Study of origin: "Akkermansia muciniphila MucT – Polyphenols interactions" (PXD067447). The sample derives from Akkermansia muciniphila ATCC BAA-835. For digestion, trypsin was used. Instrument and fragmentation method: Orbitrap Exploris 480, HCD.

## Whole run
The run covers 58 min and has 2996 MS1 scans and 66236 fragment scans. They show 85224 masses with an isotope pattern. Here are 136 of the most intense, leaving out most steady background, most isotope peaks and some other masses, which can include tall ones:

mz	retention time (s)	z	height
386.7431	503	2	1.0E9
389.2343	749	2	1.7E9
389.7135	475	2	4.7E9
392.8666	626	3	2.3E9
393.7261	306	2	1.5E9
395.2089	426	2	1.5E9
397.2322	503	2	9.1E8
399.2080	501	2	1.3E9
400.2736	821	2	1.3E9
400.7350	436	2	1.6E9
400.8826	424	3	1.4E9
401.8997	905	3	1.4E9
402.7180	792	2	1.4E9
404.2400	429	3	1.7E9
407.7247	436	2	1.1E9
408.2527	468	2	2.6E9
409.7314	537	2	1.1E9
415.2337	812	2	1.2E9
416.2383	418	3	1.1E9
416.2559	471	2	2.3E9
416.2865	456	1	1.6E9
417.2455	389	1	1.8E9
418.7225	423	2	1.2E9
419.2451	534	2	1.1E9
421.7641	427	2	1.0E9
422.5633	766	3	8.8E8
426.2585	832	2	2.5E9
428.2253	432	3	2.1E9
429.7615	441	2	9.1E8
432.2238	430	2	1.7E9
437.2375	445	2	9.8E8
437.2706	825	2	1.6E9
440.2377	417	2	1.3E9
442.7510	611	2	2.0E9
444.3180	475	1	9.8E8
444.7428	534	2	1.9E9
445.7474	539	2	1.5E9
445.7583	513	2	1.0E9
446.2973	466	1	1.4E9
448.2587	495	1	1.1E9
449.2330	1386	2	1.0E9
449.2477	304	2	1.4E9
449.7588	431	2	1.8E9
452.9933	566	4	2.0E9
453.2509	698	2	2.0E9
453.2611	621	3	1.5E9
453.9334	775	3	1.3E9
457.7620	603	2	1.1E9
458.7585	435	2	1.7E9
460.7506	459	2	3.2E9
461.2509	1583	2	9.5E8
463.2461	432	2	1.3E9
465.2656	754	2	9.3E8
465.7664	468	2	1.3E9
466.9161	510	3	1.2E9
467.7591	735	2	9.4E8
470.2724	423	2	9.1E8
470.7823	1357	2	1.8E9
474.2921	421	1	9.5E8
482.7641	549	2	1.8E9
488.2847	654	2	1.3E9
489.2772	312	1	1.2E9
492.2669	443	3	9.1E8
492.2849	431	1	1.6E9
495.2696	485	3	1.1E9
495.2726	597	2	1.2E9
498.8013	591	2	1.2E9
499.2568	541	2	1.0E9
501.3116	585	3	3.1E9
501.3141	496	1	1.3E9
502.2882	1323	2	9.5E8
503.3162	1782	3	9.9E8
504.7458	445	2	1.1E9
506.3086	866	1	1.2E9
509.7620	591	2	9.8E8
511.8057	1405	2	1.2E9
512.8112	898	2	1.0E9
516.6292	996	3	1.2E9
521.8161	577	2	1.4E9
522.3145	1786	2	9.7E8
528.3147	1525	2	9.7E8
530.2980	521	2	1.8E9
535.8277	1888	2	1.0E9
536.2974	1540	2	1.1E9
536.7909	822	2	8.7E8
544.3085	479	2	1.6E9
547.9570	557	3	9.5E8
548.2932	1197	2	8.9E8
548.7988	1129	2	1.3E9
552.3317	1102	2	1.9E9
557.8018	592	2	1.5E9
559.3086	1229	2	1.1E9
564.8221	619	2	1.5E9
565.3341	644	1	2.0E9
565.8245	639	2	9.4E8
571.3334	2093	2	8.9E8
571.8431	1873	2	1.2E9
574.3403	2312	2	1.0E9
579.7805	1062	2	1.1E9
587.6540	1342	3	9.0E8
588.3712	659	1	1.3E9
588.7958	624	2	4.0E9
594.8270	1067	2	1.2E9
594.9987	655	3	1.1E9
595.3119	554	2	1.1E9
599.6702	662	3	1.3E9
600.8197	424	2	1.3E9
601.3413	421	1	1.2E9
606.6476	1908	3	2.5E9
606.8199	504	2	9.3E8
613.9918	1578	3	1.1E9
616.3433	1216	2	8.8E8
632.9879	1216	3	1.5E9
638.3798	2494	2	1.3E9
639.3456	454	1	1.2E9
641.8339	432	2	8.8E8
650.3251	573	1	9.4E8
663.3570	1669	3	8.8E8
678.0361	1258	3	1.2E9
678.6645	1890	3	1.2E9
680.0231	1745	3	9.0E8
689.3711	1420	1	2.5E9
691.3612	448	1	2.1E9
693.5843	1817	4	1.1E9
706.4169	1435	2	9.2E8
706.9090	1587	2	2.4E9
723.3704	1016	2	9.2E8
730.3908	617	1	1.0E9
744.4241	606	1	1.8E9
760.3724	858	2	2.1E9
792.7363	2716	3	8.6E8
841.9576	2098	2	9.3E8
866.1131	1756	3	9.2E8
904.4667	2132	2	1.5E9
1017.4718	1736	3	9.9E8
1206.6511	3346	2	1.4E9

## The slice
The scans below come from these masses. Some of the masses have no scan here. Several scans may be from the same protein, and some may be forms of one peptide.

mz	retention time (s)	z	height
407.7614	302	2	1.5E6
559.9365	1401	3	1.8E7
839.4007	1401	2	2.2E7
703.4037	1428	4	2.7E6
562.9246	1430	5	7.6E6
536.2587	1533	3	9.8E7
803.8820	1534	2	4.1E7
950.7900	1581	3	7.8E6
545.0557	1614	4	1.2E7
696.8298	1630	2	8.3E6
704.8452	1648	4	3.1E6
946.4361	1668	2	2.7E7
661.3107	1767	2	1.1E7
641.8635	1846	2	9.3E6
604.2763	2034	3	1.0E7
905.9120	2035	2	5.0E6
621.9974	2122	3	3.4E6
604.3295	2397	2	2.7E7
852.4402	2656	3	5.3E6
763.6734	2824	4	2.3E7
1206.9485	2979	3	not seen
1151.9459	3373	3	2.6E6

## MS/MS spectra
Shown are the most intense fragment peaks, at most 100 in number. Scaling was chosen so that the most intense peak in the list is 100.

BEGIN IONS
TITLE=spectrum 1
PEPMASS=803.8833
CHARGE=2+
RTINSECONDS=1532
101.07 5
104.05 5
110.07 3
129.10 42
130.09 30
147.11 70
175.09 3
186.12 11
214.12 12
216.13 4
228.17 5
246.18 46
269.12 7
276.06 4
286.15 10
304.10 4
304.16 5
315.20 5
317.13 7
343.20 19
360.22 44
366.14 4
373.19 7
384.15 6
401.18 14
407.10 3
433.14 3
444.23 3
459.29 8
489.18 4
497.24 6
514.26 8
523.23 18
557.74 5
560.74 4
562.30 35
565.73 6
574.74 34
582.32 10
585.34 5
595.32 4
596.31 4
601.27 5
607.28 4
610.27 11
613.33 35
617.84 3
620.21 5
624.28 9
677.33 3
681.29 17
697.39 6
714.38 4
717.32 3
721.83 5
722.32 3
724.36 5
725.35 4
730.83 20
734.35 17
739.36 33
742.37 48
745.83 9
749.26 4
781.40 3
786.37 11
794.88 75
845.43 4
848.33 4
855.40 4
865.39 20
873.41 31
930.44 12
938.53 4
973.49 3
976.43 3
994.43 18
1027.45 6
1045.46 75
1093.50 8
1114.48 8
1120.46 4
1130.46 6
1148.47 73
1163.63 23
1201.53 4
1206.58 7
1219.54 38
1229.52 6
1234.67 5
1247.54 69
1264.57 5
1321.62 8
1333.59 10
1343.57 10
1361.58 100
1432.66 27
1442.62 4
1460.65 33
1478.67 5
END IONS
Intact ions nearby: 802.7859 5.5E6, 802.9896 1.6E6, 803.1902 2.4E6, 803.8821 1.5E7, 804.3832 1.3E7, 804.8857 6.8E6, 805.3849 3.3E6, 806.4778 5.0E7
Fragment assignments:
m/z 104.05: immonium M
m/z 129.10: y1-H2O
m/z 130.09: y1-NH3
m/z 147.11: y1
m/z 186.12: internal-VN-CO
m/z 214.12: internal-VN
m/z 228.17: y2-H2O
m/z 246.18: y2
m/z 269.12: b2-NH3
m/z 276.06: internal-GDC
m/z 286.15: b2
m/z 304.10: internal-MGD
m/z 317.13: internal-CVN
m/z 343.20: y3-NH3
m/z 360.22: y3
m/z 384.15: b3-NH3
m/z 401.18: b3
m/z 407.10: internal-MGDC
m/z 433.14: internal-EMGD
m/z 459.29: y4
m/z 497.24: b4-NH3
m/z 514.26: b4
m/z 523.23: b9++
m/z 562.30: y5
m/z 565.73: b10-H2O++
m/z 574.74: b10++
m/z 585.34: a5
m/z 595.32: b5-H2O
m/z 596.31: b5-NH3
m/z 613.33: b5
m/z 624.28: b11++
m/z 677.33: y6
m/z 681.29: b12++
m/z 714.38: a6
m/z 717.32: y7-NH3
m/z 721.83: b13-H2O++
m/z 722.32: b13-NH3++
m/z 724.36: b6-H2O
m/z 725.35: b6-NH3
m/z 730.83: b13++
m/z 734.35: y7
m/z 739.36: y13++
m/z 742.37: b6
m/z 794.88: p-H2O++
m/z 855.40: b7-H2O
m/z 865.39: y8
m/z 873.41: b7
m/z 930.44: b8
m/z 994.43: y9
m/z 1027.45: b9-H2O
m/z 1045.46: b9
m/z 1093.50: y10
m/z 1130.46: b10-H2O
m/z 1148.47: b10
m/z 1206.58: y11
m/z 1219.54: a11
m/z 1229.52: b11-H2O
m/z 1247.54: b11
m/z 1321.62: y12
m/z 1333.59: a12
m/z 1343.57: b12-H2O
m/z 1361.58: b12
m/z 1432.66: a13
m/z 1460.65: b13
Hits:
* ERDLVEMGDCVNVK - 99%
Protein: Peptidase M42 family protein (Amuc_0867, B2UQG5)

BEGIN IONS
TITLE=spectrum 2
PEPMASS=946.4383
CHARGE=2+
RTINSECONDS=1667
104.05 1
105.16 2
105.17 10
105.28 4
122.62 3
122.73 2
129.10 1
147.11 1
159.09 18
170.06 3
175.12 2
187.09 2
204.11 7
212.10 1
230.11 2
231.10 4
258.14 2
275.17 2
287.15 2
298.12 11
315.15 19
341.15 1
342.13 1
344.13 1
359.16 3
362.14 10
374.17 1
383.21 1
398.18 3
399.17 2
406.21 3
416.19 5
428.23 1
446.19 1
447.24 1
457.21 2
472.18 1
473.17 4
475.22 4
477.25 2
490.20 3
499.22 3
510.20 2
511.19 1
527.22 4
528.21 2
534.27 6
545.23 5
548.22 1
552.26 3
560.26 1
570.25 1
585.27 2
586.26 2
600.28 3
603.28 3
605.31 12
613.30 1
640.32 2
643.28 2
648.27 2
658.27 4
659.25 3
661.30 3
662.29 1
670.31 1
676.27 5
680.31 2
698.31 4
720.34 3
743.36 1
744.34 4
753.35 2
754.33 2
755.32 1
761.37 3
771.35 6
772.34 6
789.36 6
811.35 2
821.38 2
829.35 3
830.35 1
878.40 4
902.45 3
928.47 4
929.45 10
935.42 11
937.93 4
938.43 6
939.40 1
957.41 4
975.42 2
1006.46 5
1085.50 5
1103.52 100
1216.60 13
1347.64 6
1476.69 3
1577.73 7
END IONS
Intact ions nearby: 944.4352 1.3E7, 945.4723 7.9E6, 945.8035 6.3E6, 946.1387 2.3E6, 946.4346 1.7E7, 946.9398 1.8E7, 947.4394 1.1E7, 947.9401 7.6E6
Fragment assignments:
m/z 104.05: immonium M
m/z 129.10: y1-H2O
m/z 147.11: y1
m/z 159.09: immonium W
m/z 212.10: internal-QT-H2O
m/z 230.11: internal-QT
m/z 231.10: internal-TE
m/z 258.14: y2-NH3
m/z 275.17: y2
m/z 287.15: a2
m/z 298.12: b2-NH3
m/z 315.15: b2
m/z 341.15: internal-QTE-H2O
m/z 344.13: internal-TEM-H2O
m/z 359.16: internal-QTE
m/z 362.14: internal-TEM
m/z 374.17: internal-EML
m/z 398.18: b3-H2O
m/z 399.17: b3-NH3
m/z 406.21: y3
m/z 416.19: b3
m/z 475.22: internal-TEML
m/z 477.25: y4
m/z 490.20: internal-QTEM
m/z 499.22: internal-PAGGTD
m/z 527.22: b4-H2O
m/z 528.21: b4-NH3
m/z 534.27: y5
m/z 545.23: b4
m/z 552.26: y12++
m/z 605.31: y6
m/z 658.27: b5-H2O
m/z 659.25: b5-NH3
m/z 676.27: b5
m/z 720.34: y7
m/z 761.37: a6
m/z 771.35: b6-H2O
m/z 789.36: b6
m/z 821.38: y8
m/z 878.40: y9
m/z 935.42: y10
m/z 1006.46: y11
m/z 1085.50: y12-H2O
m/z 1103.52: y12
m/z 1216.60: y13
m/z 1347.64: y14
m/z 1476.69: y15
m/z 1577.73: y16
Hits:
* WQTEMLPAGGTDAGAMQK - 99%
Protein: Peptidase M42 family protein (Amuc_0867, B2UQG5)

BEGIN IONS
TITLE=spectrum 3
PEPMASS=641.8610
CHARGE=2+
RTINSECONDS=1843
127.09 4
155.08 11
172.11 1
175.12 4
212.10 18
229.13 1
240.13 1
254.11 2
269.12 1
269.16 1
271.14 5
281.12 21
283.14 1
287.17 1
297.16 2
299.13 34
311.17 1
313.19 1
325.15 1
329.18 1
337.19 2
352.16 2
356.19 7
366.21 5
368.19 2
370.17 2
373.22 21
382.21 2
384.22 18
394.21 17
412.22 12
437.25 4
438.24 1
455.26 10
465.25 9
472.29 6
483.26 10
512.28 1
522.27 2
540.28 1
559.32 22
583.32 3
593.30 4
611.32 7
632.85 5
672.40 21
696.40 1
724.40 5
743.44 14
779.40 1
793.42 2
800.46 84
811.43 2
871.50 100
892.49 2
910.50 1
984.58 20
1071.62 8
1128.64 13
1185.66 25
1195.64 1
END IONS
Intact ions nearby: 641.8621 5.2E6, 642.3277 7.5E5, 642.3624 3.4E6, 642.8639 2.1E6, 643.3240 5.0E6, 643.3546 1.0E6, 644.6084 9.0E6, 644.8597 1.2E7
Fragment assignments:
m/z 127.09: a2
m/z 155.08: b2
m/z 175.12: y1
m/z 212.10: b3
m/z 271.14: a4
m/z 281.12: b4-H2O
m/z 299.13: b4
m/z 313.19: internal-IAGA
m/z 329.18: internal-GSIA
m/z 356.19: y3-NH3
m/z 373.22: y3
m/z 384.22: a5
m/z 394.21: b5-H2O
m/z 412.22: b5
m/z 455.26: y4-NH3
m/z 465.25: b6-H2O
m/z 472.29: y4
m/z 483.26: b6
m/z 512.28: a7
m/z 522.27: b7-H2O
m/z 540.28: b7
m/z 559.32: y5
m/z 583.32: a8
m/z 593.30: b8-H2O
m/z 611.32: b8
m/z 632.85: p-H2O++
m/z 672.40: y6
m/z 696.40: a9
m/z 724.40: b9
m/z 743.44: y7
m/z 793.42: b10-H2O
m/z 800.46: y8
m/z 811.43: b10
m/z 871.50: y9
m/z 892.49: b11-H2O
m/z 910.50: b11
m/z 984.58: y10
m/z 1071.62: y11
m/z 1128.64: y12
m/z 1185.66: y13
Hits:
* PGGSIAGAISVPTR - 99%
Protein: Peptidase M42 family protein (Amuc_0867, B2UQG5)

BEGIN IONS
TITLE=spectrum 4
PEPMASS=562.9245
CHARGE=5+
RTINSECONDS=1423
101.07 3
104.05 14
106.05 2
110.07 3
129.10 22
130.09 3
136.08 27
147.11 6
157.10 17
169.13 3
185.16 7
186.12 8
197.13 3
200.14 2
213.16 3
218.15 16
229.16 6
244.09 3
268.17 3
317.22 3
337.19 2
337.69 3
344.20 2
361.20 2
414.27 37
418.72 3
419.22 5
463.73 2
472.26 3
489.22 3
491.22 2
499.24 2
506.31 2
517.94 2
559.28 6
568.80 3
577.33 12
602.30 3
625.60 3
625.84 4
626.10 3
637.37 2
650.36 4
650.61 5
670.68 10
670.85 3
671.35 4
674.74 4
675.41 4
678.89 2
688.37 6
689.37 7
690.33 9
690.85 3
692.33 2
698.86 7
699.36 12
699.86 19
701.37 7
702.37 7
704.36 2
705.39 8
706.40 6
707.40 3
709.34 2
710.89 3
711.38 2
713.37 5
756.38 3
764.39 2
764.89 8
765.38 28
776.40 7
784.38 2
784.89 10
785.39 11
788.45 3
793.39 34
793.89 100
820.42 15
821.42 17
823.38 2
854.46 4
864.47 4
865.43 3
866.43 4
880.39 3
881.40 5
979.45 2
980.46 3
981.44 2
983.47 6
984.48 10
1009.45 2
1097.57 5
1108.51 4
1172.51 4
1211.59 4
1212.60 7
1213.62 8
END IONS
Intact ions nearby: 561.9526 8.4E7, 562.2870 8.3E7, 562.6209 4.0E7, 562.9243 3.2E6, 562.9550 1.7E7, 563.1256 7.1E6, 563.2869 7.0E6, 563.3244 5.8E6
Fragment assignments:
m/z 104.05: immonium M
m/z 110.07: immonium H
m/z 185.16: a2
m/z 213.16: b2
m/z 463.73: y8++
m/z 472.26: y4
m/z 506.31: b5
m/z 517.94: y14+++
m/z 559.28: y5
m/z 568.80: y10++
m/z 674.74: b19+++
m/z 690.33: y6
m/z 702.37: y13-NH3++
m/z 710.89: y13++
m/z 776.40: y14++
m/z 854.46: y16++
Hits:
* VIVHGKKDLIGVMGVKPIHVMSPAER - 90%
Protein: Peptidase M42 family protein (Amuc_0867, B2UQG5)
Likely co-fragmented peptide: VGMGKDLYDQYPVAK (3+), giving y1 147.11, b2 157.10, y2 218.15, y3 317.22, y4 414.27, y5 577.33, b7 701.37, y7 820.42

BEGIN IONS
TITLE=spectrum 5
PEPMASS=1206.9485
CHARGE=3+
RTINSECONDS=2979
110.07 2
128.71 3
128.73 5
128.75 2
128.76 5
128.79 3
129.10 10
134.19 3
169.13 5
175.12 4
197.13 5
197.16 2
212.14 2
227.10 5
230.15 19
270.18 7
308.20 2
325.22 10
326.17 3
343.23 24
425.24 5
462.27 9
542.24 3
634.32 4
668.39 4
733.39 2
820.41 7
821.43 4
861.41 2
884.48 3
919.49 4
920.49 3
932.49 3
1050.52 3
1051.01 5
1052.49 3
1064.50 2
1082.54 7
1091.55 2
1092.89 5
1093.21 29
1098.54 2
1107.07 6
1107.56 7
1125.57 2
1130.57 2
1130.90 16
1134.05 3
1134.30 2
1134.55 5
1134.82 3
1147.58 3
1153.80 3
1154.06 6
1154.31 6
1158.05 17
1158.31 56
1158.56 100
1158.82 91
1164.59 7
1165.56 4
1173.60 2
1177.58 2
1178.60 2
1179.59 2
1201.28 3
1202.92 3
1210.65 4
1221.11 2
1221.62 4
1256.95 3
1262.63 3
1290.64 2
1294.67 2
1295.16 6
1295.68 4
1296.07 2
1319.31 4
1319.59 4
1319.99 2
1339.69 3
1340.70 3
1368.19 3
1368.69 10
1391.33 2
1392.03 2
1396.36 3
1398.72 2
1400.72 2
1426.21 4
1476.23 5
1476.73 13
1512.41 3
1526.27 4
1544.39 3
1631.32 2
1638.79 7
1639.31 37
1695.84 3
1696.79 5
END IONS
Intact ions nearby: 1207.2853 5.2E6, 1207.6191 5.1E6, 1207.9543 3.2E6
Fragment assignments:
m/z 175.12: y1
m/z 212.14: b2-H2O
m/z 230.15: b2
m/z 325.22: b3-H2O
m/z 343.23: b3
m/z 462.27: y4
m/z 634.32: y6
m/z 668.39: b6
m/z 733.39: y7
m/z 820.41: y8
m/z 884.48: b8
m/z 919.49: y9
m/z 1050.52: y19++
m/z 1082.54: y10
m/z 1098.54: y20-NH3++
m/z 1107.07: y20++
m/z 1130.57: y30+++
m/z 1164.59: y21++
m/z 1178.60: b10
m/z 1179.59: b10 iso1
m/z 1201.28: p-NH3+++
m/z 1210.65: y11
m/z 1221.11: y22++
m/z 1221.62: y22++ iso1
m/z 1294.67: y23++
m/z 1339.69: y12
m/z 1340.70: y12 iso1
m/z 1368.19: y24++
m/z 1368.69: y24++ iso1
m/z 1476.23: y26++
m/z 1476.73: y26++ iso1
m/z 1638.79: y29++
Hits:
* TKLPEVTDFFIDLGMSKEEVEKYVSVGDSVTR - 99%
Protein: Peptidase M42 family protein (Amuc_0867, B2UQG5)

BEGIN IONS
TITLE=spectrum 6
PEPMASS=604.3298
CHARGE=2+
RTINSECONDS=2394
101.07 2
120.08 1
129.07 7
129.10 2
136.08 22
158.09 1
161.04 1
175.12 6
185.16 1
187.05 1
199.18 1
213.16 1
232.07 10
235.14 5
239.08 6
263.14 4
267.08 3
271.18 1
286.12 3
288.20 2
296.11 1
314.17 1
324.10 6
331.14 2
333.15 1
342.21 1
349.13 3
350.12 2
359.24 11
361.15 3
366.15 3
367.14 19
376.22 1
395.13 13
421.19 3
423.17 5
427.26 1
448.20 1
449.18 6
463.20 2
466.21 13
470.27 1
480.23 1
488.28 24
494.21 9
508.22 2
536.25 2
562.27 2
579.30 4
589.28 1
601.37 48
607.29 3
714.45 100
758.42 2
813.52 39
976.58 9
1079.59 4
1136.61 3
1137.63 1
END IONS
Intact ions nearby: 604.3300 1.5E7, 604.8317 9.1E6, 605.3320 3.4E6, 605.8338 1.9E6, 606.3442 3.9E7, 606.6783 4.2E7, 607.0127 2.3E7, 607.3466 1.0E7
Fragment assignments:
m/z 101.07: a2
m/z 129.07: b2
m/z 136.08: immonium Y
m/z 158.09: y1-NH3
m/z 161.04: internal-GC
m/z 175.12: y1
m/z 185.16: internal-VL-CO
m/z 213.16: internal-VL
m/z 232.07: b3
m/z 235.14: internal-YV-CO
m/z 239.08: internal-CY-CO
m/z 263.14: internal-YV
m/z 267.08: internal-CY
m/z 271.18: y2-NH3
m/z 288.20: y2
m/z 314.17: internal-IEA
m/z 324.10: internal-GCY
m/z 342.21: y3-NH3
m/z 359.24: y3
m/z 366.15: internal-CYV
m/z 367.14: a4
m/z 376.22: internal-YVL
m/z 395.13: b4
m/z 423.17: internal-GCYV
m/z 427.26: internal-LIEA
m/z 466.21: a5
m/z 470.27: y4-H2O
m/z 488.28: y4
m/z 494.21: b5
m/z 579.30: a6
m/z 589.28: b6-H2O
m/z 601.37: y5
m/z 607.29: b6
m/z 714.45: y6
m/z 813.52: y7
m/z 976.58: y8
m/z 1079.59: y9
m/z 1136.61: y10
Hits:
* AGCYVLIEALR - 99%
Protein: Peptidase M42 family protein (Amuc_0867, B2UQG5)

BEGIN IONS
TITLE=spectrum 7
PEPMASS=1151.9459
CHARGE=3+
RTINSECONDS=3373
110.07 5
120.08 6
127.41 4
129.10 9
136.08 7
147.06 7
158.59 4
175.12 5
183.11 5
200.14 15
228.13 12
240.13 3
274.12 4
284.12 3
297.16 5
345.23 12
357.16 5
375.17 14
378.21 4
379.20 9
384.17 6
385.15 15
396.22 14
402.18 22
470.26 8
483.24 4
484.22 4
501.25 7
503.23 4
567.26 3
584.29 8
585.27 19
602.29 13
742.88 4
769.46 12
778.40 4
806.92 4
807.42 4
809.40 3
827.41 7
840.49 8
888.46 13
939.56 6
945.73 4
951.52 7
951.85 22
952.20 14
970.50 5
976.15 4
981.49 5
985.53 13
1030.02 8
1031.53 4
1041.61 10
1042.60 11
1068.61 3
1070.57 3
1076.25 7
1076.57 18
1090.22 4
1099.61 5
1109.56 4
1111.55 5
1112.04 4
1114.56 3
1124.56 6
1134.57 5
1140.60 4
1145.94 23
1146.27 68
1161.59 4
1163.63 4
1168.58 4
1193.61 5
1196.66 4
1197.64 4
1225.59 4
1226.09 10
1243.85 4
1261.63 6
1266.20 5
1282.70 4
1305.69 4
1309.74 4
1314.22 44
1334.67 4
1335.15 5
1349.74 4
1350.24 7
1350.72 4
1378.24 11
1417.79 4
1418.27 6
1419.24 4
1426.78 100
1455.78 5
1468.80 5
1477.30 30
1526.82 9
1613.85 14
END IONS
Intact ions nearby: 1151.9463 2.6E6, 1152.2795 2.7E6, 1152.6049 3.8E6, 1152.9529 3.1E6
Fragment assignments:
m/z 120.08: immonium F
m/z 175.12: y1
m/z 200.14: a2
m/z 228.13: b2
m/z 274.12: internal-VC(+71.04)
m/z 345.23: y3
m/z 357.16: internal-C(+71.04)VT-H2O
m/z 375.17: internal-C(+71.04)VT
m/z 384.17: b3-H2O
m/z 385.15: b3-NH3
m/z 402.18: b3
m/z 470.26: internal-IQEV
m/z 483.24: b4-H2O
m/z 484.22: b4-NH3
m/z 501.25: b4
m/z 584.29: b5-H2O
m/z 585.27: b5-NH3
m/z 602.29: b5
m/z 769.46: y7
m/z 807.42: b15++
m/z 809.40: b8-H2O
m/z 827.41: b8
m/z 840.49: y8
m/z 939.56: y9
m/z 981.49: b10
m/z 1041.61: y18++
m/z 1068.61: y10
m/z 1145.94: p-H2O+++
m/z 1146.27: p-NH3+++
m/z 1163.63: y20++
m/z 1193.61: b21++
m/z 1196.66: y11
m/z 1305.69: y23-NH3++
m/z 1309.74: y12
m/z 1314.22: y23++
m/z 1334.67: b24-NH3++
m/z 1349.74: y24++
m/z 1350.24: y24++ iso1
m/z 1378.24: y25++
m/z 1417.79: y26-H2O++
m/z 1418.27: y26-NH3++
m/z 1426.78: y26++
m/z 1468.80: y27-NH3++
m/z 1477.30: y27++
m/z 1526.82: y28++
m/z 1613.85: y29++
Hits:
* QVC(+71.04)VTPGAPGFEDKIRDFIIQEVAPLVDAVR - 90%
Protein: Peptidase M42 family protein (Amuc_0867, B2UQG5)

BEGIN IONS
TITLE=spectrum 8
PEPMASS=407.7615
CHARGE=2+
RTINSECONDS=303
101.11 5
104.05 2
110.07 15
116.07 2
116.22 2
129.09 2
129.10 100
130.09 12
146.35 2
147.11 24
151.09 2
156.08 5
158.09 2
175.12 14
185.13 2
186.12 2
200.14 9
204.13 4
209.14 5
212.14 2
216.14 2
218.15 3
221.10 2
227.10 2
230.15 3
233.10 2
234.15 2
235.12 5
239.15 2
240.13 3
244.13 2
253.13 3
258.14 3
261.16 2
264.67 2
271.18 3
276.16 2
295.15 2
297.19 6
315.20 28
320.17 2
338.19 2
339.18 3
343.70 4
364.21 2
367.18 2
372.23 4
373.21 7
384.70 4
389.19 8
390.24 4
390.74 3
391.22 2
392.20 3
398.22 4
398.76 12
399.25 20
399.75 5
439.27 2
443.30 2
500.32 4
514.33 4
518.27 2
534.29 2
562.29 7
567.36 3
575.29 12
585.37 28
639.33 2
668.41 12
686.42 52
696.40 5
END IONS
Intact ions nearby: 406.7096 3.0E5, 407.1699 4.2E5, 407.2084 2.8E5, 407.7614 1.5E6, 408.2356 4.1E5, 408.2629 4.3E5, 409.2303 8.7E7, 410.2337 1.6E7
Fragment assignments:
m/z 101.11: a1
m/z 129.10: y1-H2O
m/z 130.09: y1-NH3
m/z 147.11: y1
m/z 200.14: y2-H2O
m/z 212.14: b2-H2O
m/z 218.15: y2
m/z 230.15: b2
m/z 271.18: internal-AAK
m/z 297.19: y3-H2O
m/z 315.20: y3
m/z 372.23: b4
m/z 399.25: p-NH3++
m/z 443.30: y4
m/z 500.32: b5
m/z 514.33: y5
m/z 585.37: y6
m/z 668.41: b7
m/z 686.42: y7
Hits:
* KTAAKPAK - 99%
Protein: Peptidase M42 family protein (Amuc_0867, B2UQG5)

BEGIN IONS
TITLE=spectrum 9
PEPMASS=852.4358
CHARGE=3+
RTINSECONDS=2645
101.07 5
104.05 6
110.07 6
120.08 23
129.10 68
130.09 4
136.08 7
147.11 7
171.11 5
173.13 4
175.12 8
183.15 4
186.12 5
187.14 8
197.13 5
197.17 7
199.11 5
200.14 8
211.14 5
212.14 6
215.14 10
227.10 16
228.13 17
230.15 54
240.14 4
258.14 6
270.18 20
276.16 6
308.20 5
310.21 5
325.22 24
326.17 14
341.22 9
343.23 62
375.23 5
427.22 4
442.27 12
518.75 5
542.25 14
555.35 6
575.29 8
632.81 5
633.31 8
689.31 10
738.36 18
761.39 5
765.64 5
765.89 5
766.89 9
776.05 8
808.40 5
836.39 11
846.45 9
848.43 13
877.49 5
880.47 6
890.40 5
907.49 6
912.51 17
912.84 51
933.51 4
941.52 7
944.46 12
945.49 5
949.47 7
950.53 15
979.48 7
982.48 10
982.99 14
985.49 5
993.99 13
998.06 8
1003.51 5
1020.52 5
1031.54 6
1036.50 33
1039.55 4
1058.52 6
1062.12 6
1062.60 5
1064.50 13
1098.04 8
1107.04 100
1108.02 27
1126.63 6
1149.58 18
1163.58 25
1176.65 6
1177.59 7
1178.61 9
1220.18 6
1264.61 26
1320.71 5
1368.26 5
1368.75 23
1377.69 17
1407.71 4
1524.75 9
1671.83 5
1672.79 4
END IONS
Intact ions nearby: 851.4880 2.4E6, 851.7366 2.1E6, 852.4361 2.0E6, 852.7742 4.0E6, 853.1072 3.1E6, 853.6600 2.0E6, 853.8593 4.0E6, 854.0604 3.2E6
Against scan 5, the neutral mass is about 1063.54 Da lighter. Recurring here: scan 5's b2, b3 and b10. Moved by the same mass, divided by the ion's charge: scan 5's y11 to 147.11 (y1 here), y12 to 276.16 (y2 here), y19++ to 518.75 (y9++ here), y20++ to 575.29 (y10++ here), y21++ to 632.81 (y11++ here).
Fragment assignments:
m/z 104.05: immonium M
m/z 120.08: immonium F
m/z 129.10: y1-H2O
m/z 130.09: y1-NH3
m/z 147.11: y1
m/z 171.11: internal-LG
m/z 183.15: internal-LP-CO
m/z 199.11: internal-PE-CO
m/z 211.14: internal-LP
m/z 212.14: b2-H2O
m/z 227.10: internal-PE
m/z 230.15: b2
m/z 258.14: y2-H2O
m/z 276.16: y2
m/z 325.22: b3-H2O
m/z 326.17: internal-PEV
m/z 343.23: b3
m/z 375.23: y3
m/z 427.22: internal-PEVT
m/z 518.75: y9++
m/z 542.25: internal-PEVTD
m/z 575.29: y10++
m/z 632.81: y11++
m/z 633.31: y5
m/z 689.31: internal-PEVTDF
m/z 738.36: y19+++
m/z 761.39: y6
m/z 848.43: y7
m/z 944.46: y16++
m/z 979.48: y8
m/z 985.49: y17-NH3++
m/z 993.99: y17++
m/z 1031.54: b9
m/z 1036.50: y9
m/z 1058.52: y18++
m/z 1098.04: y19-H2O++
m/z 1107.04: y19++
m/z 1149.58: y10
m/z 1163.58: y20++
m/z 1178.61: b10
m/z 1264.61: y11
m/z 1377.69: y12
m/z 1524.75: y13
m/z 1671.83: y14
Hits:
* TKLPEVTDFFIDLGMSKEEVEK - 99%
Protein: Peptidase M42 family protein (Amuc_0867, B2UQG5)

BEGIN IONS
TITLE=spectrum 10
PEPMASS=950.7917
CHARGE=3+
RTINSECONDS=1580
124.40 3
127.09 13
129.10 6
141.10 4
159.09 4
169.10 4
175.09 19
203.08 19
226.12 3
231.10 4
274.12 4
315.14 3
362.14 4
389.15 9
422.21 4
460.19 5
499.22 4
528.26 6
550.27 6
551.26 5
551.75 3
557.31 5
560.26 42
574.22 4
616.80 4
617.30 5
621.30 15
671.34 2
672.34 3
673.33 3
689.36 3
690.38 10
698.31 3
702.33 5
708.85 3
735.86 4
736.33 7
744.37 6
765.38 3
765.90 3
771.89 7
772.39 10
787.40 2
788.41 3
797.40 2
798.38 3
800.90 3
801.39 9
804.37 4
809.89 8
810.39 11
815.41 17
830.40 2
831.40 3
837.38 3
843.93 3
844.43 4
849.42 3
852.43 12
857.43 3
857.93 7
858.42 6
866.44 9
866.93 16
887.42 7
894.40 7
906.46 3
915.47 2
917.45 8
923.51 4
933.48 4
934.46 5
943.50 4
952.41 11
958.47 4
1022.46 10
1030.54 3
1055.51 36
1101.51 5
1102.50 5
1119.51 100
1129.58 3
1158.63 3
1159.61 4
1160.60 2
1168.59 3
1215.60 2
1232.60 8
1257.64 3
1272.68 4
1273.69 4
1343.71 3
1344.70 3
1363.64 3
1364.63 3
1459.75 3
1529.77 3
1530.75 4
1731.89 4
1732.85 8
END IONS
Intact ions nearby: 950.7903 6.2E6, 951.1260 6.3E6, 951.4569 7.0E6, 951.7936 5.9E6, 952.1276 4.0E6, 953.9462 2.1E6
Fragment assignments:
m/z 129.10: y1-H2O
m/z 141.10: internal-PA-CO
m/z 159.09: immonium W
m/z 169.10: internal-PA
m/z 175.09: a2
m/z 203.08: b2
m/z 226.12: internal-PAG
m/z 231.10: internal-TE
m/z 274.12: b3
m/z 315.14: internal-WQ
m/z 362.14: internal-TEM
m/z 389.15: b4
m/z 422.21: y3
m/z 460.19: b5
m/z 499.22: internal-PAGGTD
m/z 528.26: y12-CH4SO++
m/z 550.27: y5
m/z 551.26: y12-H2O++
m/z 551.75: y12-NH3++
m/z 557.31: y6-CH4SO
m/z 560.26: y12++
m/z 574.22: b6
m/z 616.80: y13++
m/z 617.30: y13++ iso1
m/z 621.30: y6
m/z 671.34: b12-NH3++
m/z 702.33: b7
m/z 735.86: b13-NH3++
m/z 736.33: y7
m/z 744.37: b13++
m/z 797.40: b8-H2O
m/z 798.38: b8-NH3
m/z 800.90: b14-H2O++
m/z 809.89: b14++
m/z 810.39: b14++ iso1
m/z 815.41: b8
m/z 830.40: y9-CH4SO
m/z 831.40: y9-CH4SO iso1
m/z 837.38: y8
m/z 857.43: b15-H2O++
m/z 857.93: b15-NH3++
m/z 866.44: b15++
m/z 866.93: b15++ iso1
m/z 887.42: y10-CH4SO
m/z 894.40: y9
m/z 943.50: b9
m/z 958.47: y11-CH4SO
m/z 1022.46: y11
m/z 1055.51: y12-CH4SO
m/z 1101.51: y12-H2O
m/z 1119.51: y12
m/z 1129.58: b10
m/z 1168.59: y13-CH4SO
m/z 1232.60: y13
m/z 1257.64: b11
m/z 1363.64: y14
Hits:
* AMADANKIKWQTEMLPAGGTDAGAM(+15.99)QK - 99%
Protein: Peptidase M42 family protein (Amuc_0867, B2UQG5)

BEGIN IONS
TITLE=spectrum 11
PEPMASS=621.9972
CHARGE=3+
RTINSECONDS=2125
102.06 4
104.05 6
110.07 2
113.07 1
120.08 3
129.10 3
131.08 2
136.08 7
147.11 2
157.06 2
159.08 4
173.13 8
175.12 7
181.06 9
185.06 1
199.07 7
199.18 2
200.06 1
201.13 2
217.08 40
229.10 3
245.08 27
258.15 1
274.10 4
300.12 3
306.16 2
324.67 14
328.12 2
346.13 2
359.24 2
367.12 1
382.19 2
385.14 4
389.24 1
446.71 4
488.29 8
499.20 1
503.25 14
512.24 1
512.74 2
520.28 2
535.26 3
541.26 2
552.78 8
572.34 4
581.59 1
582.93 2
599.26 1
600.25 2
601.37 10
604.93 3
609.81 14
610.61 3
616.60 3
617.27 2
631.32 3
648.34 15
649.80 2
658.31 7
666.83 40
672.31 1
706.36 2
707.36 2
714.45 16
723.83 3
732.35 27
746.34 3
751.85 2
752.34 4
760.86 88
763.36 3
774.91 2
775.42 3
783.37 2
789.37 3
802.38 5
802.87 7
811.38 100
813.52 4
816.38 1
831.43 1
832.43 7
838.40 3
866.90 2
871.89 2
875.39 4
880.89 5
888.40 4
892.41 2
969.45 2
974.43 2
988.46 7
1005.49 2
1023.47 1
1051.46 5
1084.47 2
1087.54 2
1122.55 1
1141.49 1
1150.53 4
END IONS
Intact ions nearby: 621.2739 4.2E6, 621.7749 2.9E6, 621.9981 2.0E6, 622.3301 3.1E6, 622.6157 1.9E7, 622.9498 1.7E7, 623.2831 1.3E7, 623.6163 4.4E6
Fragment assignments:
m/z 102.06: immonium E
m/z 136.08: immonium Y
m/z 173.13: a2
m/z 175.12: y1
m/z 201.13: b2
m/z 359.24: y3
m/z 488.29: y4
m/z 601.37: y5
m/z 714.45: y6
m/z 774.91: y13++
m/z 775.42: y13++ iso1
m/z 813.52: y7
m/z 832.43: y14++
m/z 888.40: b8
m/z 1023.47: a9
m/z 1051.46: b9
m/z 1150.53: b10
Hits:
* SLDNRAGC(+71.04)YVLIEALR - 35%
* other - 65%
Protein: Peptidase M42 family protein (Amuc_0867, B2UQG5), if the peptide is right

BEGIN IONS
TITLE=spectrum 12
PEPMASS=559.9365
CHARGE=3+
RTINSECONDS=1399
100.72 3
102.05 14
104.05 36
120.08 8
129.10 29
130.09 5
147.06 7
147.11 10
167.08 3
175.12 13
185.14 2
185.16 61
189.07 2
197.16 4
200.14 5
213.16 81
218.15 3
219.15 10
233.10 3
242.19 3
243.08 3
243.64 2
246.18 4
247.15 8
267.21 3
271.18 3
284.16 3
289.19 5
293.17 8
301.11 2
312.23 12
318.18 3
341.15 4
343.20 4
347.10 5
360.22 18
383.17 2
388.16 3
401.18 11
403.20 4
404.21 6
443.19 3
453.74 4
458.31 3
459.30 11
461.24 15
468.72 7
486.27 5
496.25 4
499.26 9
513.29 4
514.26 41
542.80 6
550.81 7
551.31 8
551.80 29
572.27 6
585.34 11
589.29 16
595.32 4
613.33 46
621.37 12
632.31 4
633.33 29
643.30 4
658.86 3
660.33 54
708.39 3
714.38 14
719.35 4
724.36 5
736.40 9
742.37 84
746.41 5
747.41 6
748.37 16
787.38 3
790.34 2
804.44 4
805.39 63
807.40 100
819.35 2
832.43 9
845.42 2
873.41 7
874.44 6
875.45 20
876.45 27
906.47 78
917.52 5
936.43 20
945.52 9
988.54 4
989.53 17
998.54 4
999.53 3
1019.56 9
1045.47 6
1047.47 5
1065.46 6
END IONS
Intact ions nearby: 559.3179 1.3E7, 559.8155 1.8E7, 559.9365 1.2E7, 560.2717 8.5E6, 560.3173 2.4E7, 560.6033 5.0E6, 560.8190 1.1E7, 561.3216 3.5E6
Compared with scan 1, the neutral mass is about 71.04 Da heavier. Shared peaks include scan 1's b5, b6, b7, b9, y1, y2, y3 and y4. Moved by the same mass: scan 1's y5 to 633.33, y6 to 748.37, y7 to 805.39, y8 to 936.43.
Fragment assignments:
m/z 102.05: a1
m/z 104.05: immonium M
m/z 129.10: y1-H2O
m/z 130.09: y1-NH3
m/z 147.11: y1
m/z 246.18: y2
m/z 343.20: y3-NH3
m/z 347.10: internal-GDC(+71.04)
m/z 360.22: y3
m/z 383.17: b3-H2O
m/z 388.16: internal-C(+71.04)VN
m/z 401.18: b3
m/z 403.20: y7++
m/z 459.30: y4
m/z 468.72: y8++
m/z 486.27: a4
m/z 496.25: b4-H2O
m/z 514.26: b4
m/z 585.34: a5
m/z 595.32: b5-H2O
m/z 613.33: b5
m/z 633.33: y5
m/z 714.38: a6
m/z 724.36: b6-H2O
m/z 742.37: b6
m/z 748.37: y6
m/z 787.38: y7-H2O
m/z 805.39: y7
m/z 845.42: a7
m/z 873.41: b7
m/z 936.43: y8
m/z 1045.47: b9
m/z 1047.47: y9-H2O
Hits:
* ERDLVEMGDC(+71.04)VNVK - 90%
Protein: Peptidase M42 family protein (Amuc_0867, B2UQG5)

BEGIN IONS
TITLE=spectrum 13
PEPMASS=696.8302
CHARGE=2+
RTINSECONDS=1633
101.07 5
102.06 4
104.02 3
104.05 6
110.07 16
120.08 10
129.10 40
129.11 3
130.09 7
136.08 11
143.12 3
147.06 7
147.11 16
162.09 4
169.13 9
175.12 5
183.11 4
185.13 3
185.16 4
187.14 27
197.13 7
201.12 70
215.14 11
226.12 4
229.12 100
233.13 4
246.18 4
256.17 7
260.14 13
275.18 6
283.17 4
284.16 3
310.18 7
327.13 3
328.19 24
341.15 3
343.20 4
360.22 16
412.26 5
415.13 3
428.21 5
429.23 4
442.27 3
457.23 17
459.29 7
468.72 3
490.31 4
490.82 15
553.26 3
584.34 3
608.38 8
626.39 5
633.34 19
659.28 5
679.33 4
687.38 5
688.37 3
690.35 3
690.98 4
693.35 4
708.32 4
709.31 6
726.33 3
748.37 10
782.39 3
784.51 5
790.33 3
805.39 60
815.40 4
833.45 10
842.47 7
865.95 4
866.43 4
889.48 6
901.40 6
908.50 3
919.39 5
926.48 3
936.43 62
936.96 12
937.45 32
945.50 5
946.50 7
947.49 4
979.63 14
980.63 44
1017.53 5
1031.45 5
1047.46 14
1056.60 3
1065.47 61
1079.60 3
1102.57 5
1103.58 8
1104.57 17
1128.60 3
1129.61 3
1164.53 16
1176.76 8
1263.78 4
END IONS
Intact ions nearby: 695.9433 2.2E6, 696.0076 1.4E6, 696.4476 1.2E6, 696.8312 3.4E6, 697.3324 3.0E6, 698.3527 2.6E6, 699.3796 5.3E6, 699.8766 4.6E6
Relative to scan 12, the neutral mass is about 285.14 Da lighter. The peaks in common include that scan's y2, y3, y4, y5, y6, y7, y8 and y8++. Moved by the same mass: scan 12's b4 to 229.12 (b2 here), b5 to 328.19 (b3 here), b6 to 457.23 (b4 here).
Fragment assignments:
m/z 102.06: immonium E
m/z 104.05: immonium M
m/z 129.10: y1-H2O
m/z 130.09: y1-NH3
m/z 147.11: y1
m/z 201.12: a2
m/z 229.12: b2
m/z 246.18: y2
m/z 310.18: b3-H2O
m/z 328.19: b3
m/z 343.20: y3-NH3
m/z 360.22: y3
m/z 442.27: y4-NH3
m/z 457.23: b4
m/z 459.29: y4
m/z 468.72: y8++
m/z 633.34: y5
m/z 748.37: y6
m/z 805.39: y7
m/z 936.43: y8
m/z 1047.46: y9-H2O
m/z 1065.47: y9
m/z 1164.53: y10
Hits:
* DLVEMGDC(+71.04)VNVK - 90%
Protein: Peptidase M42 family protein (Amuc_0867, B2UQG5)

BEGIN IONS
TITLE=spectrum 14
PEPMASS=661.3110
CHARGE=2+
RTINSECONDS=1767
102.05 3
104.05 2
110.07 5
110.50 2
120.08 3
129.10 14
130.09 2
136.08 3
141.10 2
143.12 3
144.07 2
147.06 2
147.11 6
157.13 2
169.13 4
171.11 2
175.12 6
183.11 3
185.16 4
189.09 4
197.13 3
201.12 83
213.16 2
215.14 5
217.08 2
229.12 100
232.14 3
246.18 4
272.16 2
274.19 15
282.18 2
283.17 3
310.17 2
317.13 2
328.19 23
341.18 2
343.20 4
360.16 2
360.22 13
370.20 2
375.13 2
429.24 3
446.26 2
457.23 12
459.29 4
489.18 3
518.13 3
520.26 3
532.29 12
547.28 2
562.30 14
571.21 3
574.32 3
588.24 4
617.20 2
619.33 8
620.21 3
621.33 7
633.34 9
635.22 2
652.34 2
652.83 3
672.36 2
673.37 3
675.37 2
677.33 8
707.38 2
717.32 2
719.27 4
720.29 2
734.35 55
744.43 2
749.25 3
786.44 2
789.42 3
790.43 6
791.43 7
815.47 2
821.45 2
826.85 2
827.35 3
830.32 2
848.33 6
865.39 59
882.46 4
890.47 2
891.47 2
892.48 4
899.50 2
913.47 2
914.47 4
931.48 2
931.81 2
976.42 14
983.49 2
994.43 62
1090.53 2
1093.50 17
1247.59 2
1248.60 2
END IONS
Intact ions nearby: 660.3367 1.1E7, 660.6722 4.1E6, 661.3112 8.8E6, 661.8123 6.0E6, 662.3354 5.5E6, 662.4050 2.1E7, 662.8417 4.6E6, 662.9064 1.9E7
Compared with scan 13, this peptide measures about 71.04 Da lighter. The peaks in common include scan 13's b2, b3, b4, y1, y2, y3 and y4. Shifted by that mass: that scan's y5 to 562.30, y6 to 677.33, y7 to 734.35, y8 to 865.39, y9 to 994.43.
Fragment assignments:
m/z 102.05: immonium E
m/z 104.05: immonium M
m/z 129.10: y1-H2O
m/z 130.09: y1-NH3
m/z 147.11: y1
m/z 185.16: internal-LV-CO
m/z 201.12: a2
m/z 213.16: internal-LV
m/z 229.12: b2
m/z 246.18: y2
m/z 310.17: b3-H2O
m/z 317.13: internal-CVN
m/z 328.19: b3
m/z 343.20: y3-NH3
m/z 360.16: internal-VEM
m/z 360.22: y3
m/z 375.13: internal-GDCV
m/z 457.23: b4
m/z 459.29: y4
m/z 562.30: y5
m/z 677.33: y6
m/z 717.32: y7-NH3
m/z 734.35: y7
m/z 865.39: y8
m/z 976.42: y9-H2O
m/z 994.43: y9
m/z 1093.50: y10
Hits:
* DLVEMGDCVNVK - 99%
Protein: Peptidase M42 family protein (Amuc_0867, B2UQG5)

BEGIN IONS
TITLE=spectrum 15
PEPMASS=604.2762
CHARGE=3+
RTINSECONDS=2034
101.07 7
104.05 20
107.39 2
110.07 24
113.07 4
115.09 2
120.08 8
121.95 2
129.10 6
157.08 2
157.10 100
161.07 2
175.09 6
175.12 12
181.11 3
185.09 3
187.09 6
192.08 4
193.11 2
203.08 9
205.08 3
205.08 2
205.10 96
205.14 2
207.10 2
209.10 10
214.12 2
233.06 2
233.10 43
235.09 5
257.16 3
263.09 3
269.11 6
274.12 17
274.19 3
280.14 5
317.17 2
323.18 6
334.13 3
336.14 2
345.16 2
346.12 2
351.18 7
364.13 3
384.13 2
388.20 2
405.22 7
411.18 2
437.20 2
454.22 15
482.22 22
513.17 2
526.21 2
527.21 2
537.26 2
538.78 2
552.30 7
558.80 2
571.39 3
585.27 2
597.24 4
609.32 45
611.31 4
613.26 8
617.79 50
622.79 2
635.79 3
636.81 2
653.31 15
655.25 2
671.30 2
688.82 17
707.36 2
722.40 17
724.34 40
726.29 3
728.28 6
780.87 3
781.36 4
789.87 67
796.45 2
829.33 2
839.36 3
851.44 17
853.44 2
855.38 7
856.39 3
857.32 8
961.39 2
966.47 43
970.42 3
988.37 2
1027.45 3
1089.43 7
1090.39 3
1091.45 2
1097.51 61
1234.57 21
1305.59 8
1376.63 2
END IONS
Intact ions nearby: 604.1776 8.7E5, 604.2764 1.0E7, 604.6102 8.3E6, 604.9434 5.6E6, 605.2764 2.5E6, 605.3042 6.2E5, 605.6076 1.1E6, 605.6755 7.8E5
Fragment assignments:
m/z 104.05: immonium M
m/z 110.07: immonium H
m/z 120.08: immonium F
m/z 175.09: internal-MA-CO
m/z 175.12: y1
m/z 181.11: internal-AH-CO
m/z 203.08: internal-MA
m/z 205.10: a2
m/z 209.10: internal-AH
m/z 214.12: internal-AAA
m/z 233.10: b2
m/z 235.09: internal-MM-CO
m/z 257.16: y2-NH3
m/z 263.09: internal-MM
m/z 269.11: internal-HM
m/z 274.12: internal-MAA
m/z 274.19: y2
m/z 280.14: internal-AAH
m/z 334.13: internal-MMA
m/z 336.14: a3
m/z 345.16: internal-MAAA
m/z 346.12: b3-H2O
m/z 351.18: internal-AAAH
m/z 364.13: b3
m/z 384.13: internal-HMD
m/z 388.20: y3-NH3
m/z 405.22: y3
m/z 411.18: internal-AAHM
m/z 513.17: internal-HMDE
m/z 552.30: y4
m/z 609.32: y5
m/z 617.79: y10++
m/z 653.31: y11++
m/z 688.82: y12++
m/z 722.40: y6
m/z 724.34: y13++
m/z 781.36: y14-NH3++
m/z 789.87: y14++
m/z 851.44: y7
m/z 855.38: y15++
m/z 966.47: y8
m/z 1097.51: y9
m/z 1234.57: y10
m/z 1376.63: y12
Hits:
* TMMAAAHMDEIGFMVR - 99%
Protein: Peptidase M42 family protein (Amuc_0867, B2UQG5)

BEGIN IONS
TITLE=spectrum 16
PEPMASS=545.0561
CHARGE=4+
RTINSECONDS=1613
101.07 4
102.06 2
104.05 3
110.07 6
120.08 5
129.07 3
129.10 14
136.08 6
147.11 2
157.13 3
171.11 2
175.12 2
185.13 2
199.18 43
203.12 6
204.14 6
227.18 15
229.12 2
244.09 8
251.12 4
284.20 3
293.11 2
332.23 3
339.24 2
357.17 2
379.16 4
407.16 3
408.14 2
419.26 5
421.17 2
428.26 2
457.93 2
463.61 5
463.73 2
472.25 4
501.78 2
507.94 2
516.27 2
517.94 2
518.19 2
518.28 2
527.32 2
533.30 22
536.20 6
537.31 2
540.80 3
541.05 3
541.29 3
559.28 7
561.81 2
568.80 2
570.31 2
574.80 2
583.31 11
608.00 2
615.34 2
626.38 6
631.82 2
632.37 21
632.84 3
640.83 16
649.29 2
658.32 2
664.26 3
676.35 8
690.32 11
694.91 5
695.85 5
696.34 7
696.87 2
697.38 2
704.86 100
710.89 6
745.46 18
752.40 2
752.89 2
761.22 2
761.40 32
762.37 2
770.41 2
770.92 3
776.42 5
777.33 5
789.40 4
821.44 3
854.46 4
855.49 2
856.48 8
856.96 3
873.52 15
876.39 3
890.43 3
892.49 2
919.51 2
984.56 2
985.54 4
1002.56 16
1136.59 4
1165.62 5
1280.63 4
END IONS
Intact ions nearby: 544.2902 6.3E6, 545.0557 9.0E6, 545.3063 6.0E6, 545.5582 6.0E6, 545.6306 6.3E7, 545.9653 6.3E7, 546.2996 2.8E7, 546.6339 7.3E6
Relative to scan 4, the neutral mass is about 633.39 Da lighter. Shared peaks include that scan's y5, y6, y8++, y10++, y13++, y14++, y14+++ and y16++. Shifted by that mass, divided by the ion's charge: scan 4's b19+++ to 463.61 (b13+++ here).
Fragment assignments:
m/z 102.06: immonium E
m/z 104.05: immonium M
m/z 110.07: immonium H
m/z 175.12: y1
m/z 463.61: b13+++
m/z 463.73: y8++
m/z 472.25: y4
m/z 517.94: y14+++
m/z 518.28: y14+++ iso1
m/z 527.32: b5
m/z 540.80: p-NH3++++
m/z 541.05: p-NH3++++ iso1
m/z 559.28: y5
m/z 568.80: y10++
m/z 632.84: y11++
m/z 690.32: y6
m/z 694.91: b13++
m/z 710.89: y13++
m/z 776.42: y14++
m/z 789.40: y7
m/z 854.46: y16++
m/z 1136.59: y10
Hits:
* KDLIGVMGVKPIHVMSPAER - 90%
Protein: Peptidase M42 family protein (Amuc_0867, B2UQG5)
Likely co-fragmented peptide: LLGADYEQLVNSKGK (3+), giving y1 147.11, y2 204.14, b2 227.18, b3 284.20, y3 332.23, y4 419.26, y5 533.30, y6 632.37, y7 745.46, b7 762.37, y8 873.52, b8 890.43, y9 1002.56, y10 1165.62

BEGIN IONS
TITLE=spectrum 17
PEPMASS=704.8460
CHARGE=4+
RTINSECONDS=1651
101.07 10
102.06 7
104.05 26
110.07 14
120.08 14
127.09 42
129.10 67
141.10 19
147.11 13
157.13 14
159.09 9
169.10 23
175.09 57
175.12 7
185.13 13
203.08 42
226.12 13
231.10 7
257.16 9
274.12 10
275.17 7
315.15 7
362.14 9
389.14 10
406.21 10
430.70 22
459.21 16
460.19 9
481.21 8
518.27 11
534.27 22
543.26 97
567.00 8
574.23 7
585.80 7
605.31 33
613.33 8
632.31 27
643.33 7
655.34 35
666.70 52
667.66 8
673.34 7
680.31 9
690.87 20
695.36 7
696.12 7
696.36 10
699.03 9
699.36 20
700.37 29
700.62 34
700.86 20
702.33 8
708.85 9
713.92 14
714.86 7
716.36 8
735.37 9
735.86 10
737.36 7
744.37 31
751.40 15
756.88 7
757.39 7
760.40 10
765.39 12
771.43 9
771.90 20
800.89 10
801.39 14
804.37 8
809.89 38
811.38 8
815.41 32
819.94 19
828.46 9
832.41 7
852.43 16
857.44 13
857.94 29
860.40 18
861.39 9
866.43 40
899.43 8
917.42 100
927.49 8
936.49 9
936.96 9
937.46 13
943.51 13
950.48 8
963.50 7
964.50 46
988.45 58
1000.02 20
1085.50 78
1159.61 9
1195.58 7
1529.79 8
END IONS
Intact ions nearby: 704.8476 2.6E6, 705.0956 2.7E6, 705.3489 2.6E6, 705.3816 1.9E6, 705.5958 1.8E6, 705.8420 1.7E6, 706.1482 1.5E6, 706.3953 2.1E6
Relative to scan 10, the neutral mass is about 34.00 Da lighter. Recurring here: that scan's b3, b5, b6, b8, b9, b13++, b14++ and b15++. Moved by the same mass, divided by the ion's charge: that scan's y9 to 860.40, y11 to 988.45, y12 to 1085.50, y12++ to 543.26.
Fragment assignments:
m/z 101.07: immonium Q
m/z 102.06: immonium E
m/z 104.05: immonium M
m/z 129.10: y1-H2O
m/z 141.10: internal-PA-CO
m/z 147.11: y1
m/z 159.09: immonium W
m/z 169.10: internal-PA
m/z 175.09: a2
m/z 203.08: b2
m/z 226.12: internal-PAG
m/z 231.10: internal-TE
m/z 257.16: y2-H2O
m/z 274.12: b3
m/z 275.17: y2
m/z 315.15: internal-WQ
m/z 362.14: internal-TEM
m/z 406.21: y3
m/z 430.70: y9++
m/z 459.21: y10++
m/z 460.19: b5
m/z 481.21: internal-PAGGT(-18.01)D
m/z 534.27: y5
m/z 543.26: y12++
m/z 574.23: b6
m/z 605.31: y6
m/z 735.37: b13-H2O++
m/z 735.86: b13-NH3++
m/z 744.37: b13++
m/z 800.89: b14-H2O++
m/z 801.39: b14-NH3++
m/z 809.89: b14++
m/z 815.41: b8
m/z 857.44: b15-H2O++
m/z 860.40: y9
m/z 866.43: b15++
m/z 917.42: y10
m/z 943.51: b9
m/z 950.48: b17++
m/z 988.45: y11
m/z 1085.50: y12
Hits:
* AMADANKIKWQTEMLPAGGT(-18.01)DAGAMQK - 55%
* AMADANKIKWQTEMLPAGGTD(-18.01)AGAMQK - 35%
Too few site-determining ions to place the modification firmly.
Protein: Peptidase M42 family protein (Amuc_0867, B2UQG5)

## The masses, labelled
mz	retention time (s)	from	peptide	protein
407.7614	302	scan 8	KTAAKPAK	Peptidase M42 family protein (B2UQG5)
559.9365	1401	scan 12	ERDLVEMGDC(+71.04)VNVK	Peptidase M42 family protein (B2UQG5)
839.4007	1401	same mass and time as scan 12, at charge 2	ERDLVEMGDC(+71.04)VNVK	Peptidase M42 family protein (B2UQG5)
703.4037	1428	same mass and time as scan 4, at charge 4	VIVHGKKDLIGVMGVKPIHVMSPAER	Peptidase M42 family protein (B2UQG5)
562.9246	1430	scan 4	VIVHGKKDLIGVMGVKPIHVMSPAER	Peptidase M42 family protein (B2UQG5)
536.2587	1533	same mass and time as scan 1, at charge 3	ERDLVEMGDCVNVK	Peptidase M42 family protein (B2UQG5)
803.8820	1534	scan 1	ERDLVEMGDCVNVK	Peptidase M42 family protein (B2UQG5)
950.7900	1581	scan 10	AMADANKIKWQTEMLPAGGTDAGAM(+15.99)QK	Peptidase M42 family protein (B2UQG5)
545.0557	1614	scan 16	KDLIGVMGVKPIHVMSPAER	Peptidase M42 family protein (B2UQG5)
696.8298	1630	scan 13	DLVEMGDC(+71.04)VNVK	Peptidase M42 family protein (B2UQG5)
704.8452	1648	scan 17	AMADANKIKWQTEMLPAGGT(-18.01)DAGAMQK (site uncertain)	Peptidase M42 family protein (B2UQG5)
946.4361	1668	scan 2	WQTEMLPAGGTDAGAMQK	Peptidase M42 family protein (B2UQG5)
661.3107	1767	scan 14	DLVEMGDCVNVK	Peptidase M42 family protein (B2UQG5)
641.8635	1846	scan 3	PGGSIAGAISVPTR	Peptidase M42 family protein (B2UQG5)
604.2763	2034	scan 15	TMMAAAHMDEIGFMVR	Peptidase M42 family protein (B2UQG5)
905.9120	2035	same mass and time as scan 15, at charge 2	TMMAAAHMDEIGFMVR	Peptidase M42 family protein (B2UQG5)
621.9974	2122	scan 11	SLDNRAGC(+71.04)YVLIEALR (only a guess)	Peptidase M42 family protein (B2UQG5), if the peptide is right
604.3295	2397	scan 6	AGCYVLIEALR	Peptidase M42 family protein (B2UQG5)
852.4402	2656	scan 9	TKLPEVTDFFIDLGMSKEEVEK	Peptidase M42 family protein (B2UQG5)
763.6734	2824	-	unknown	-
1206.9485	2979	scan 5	TKLPEVTDFFIDLGMSKEEVEKYVSVGDSVTR	Peptidase M42 family protein (B2UQG5)
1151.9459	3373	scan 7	QVC(+71.04)VTPGAPGFEDKIRDFIIQEVAPLVDAVR	Peptidase M42 family protein (B2UQG5)

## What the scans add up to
- Scans 1, 2, 3, 4, 5, 6, 7, 8, 9, 10, 12, 13, 14, 15, 16 and 17: 13 peptides of Peptidase M42 family protein (Amuc_0867, B2UQG5). These scans cover residues 8-38, 57-72, 98-169, 175-185, 273-299, 302-315 and 366-373 of its 382 residues. Scan 11 may belong here too.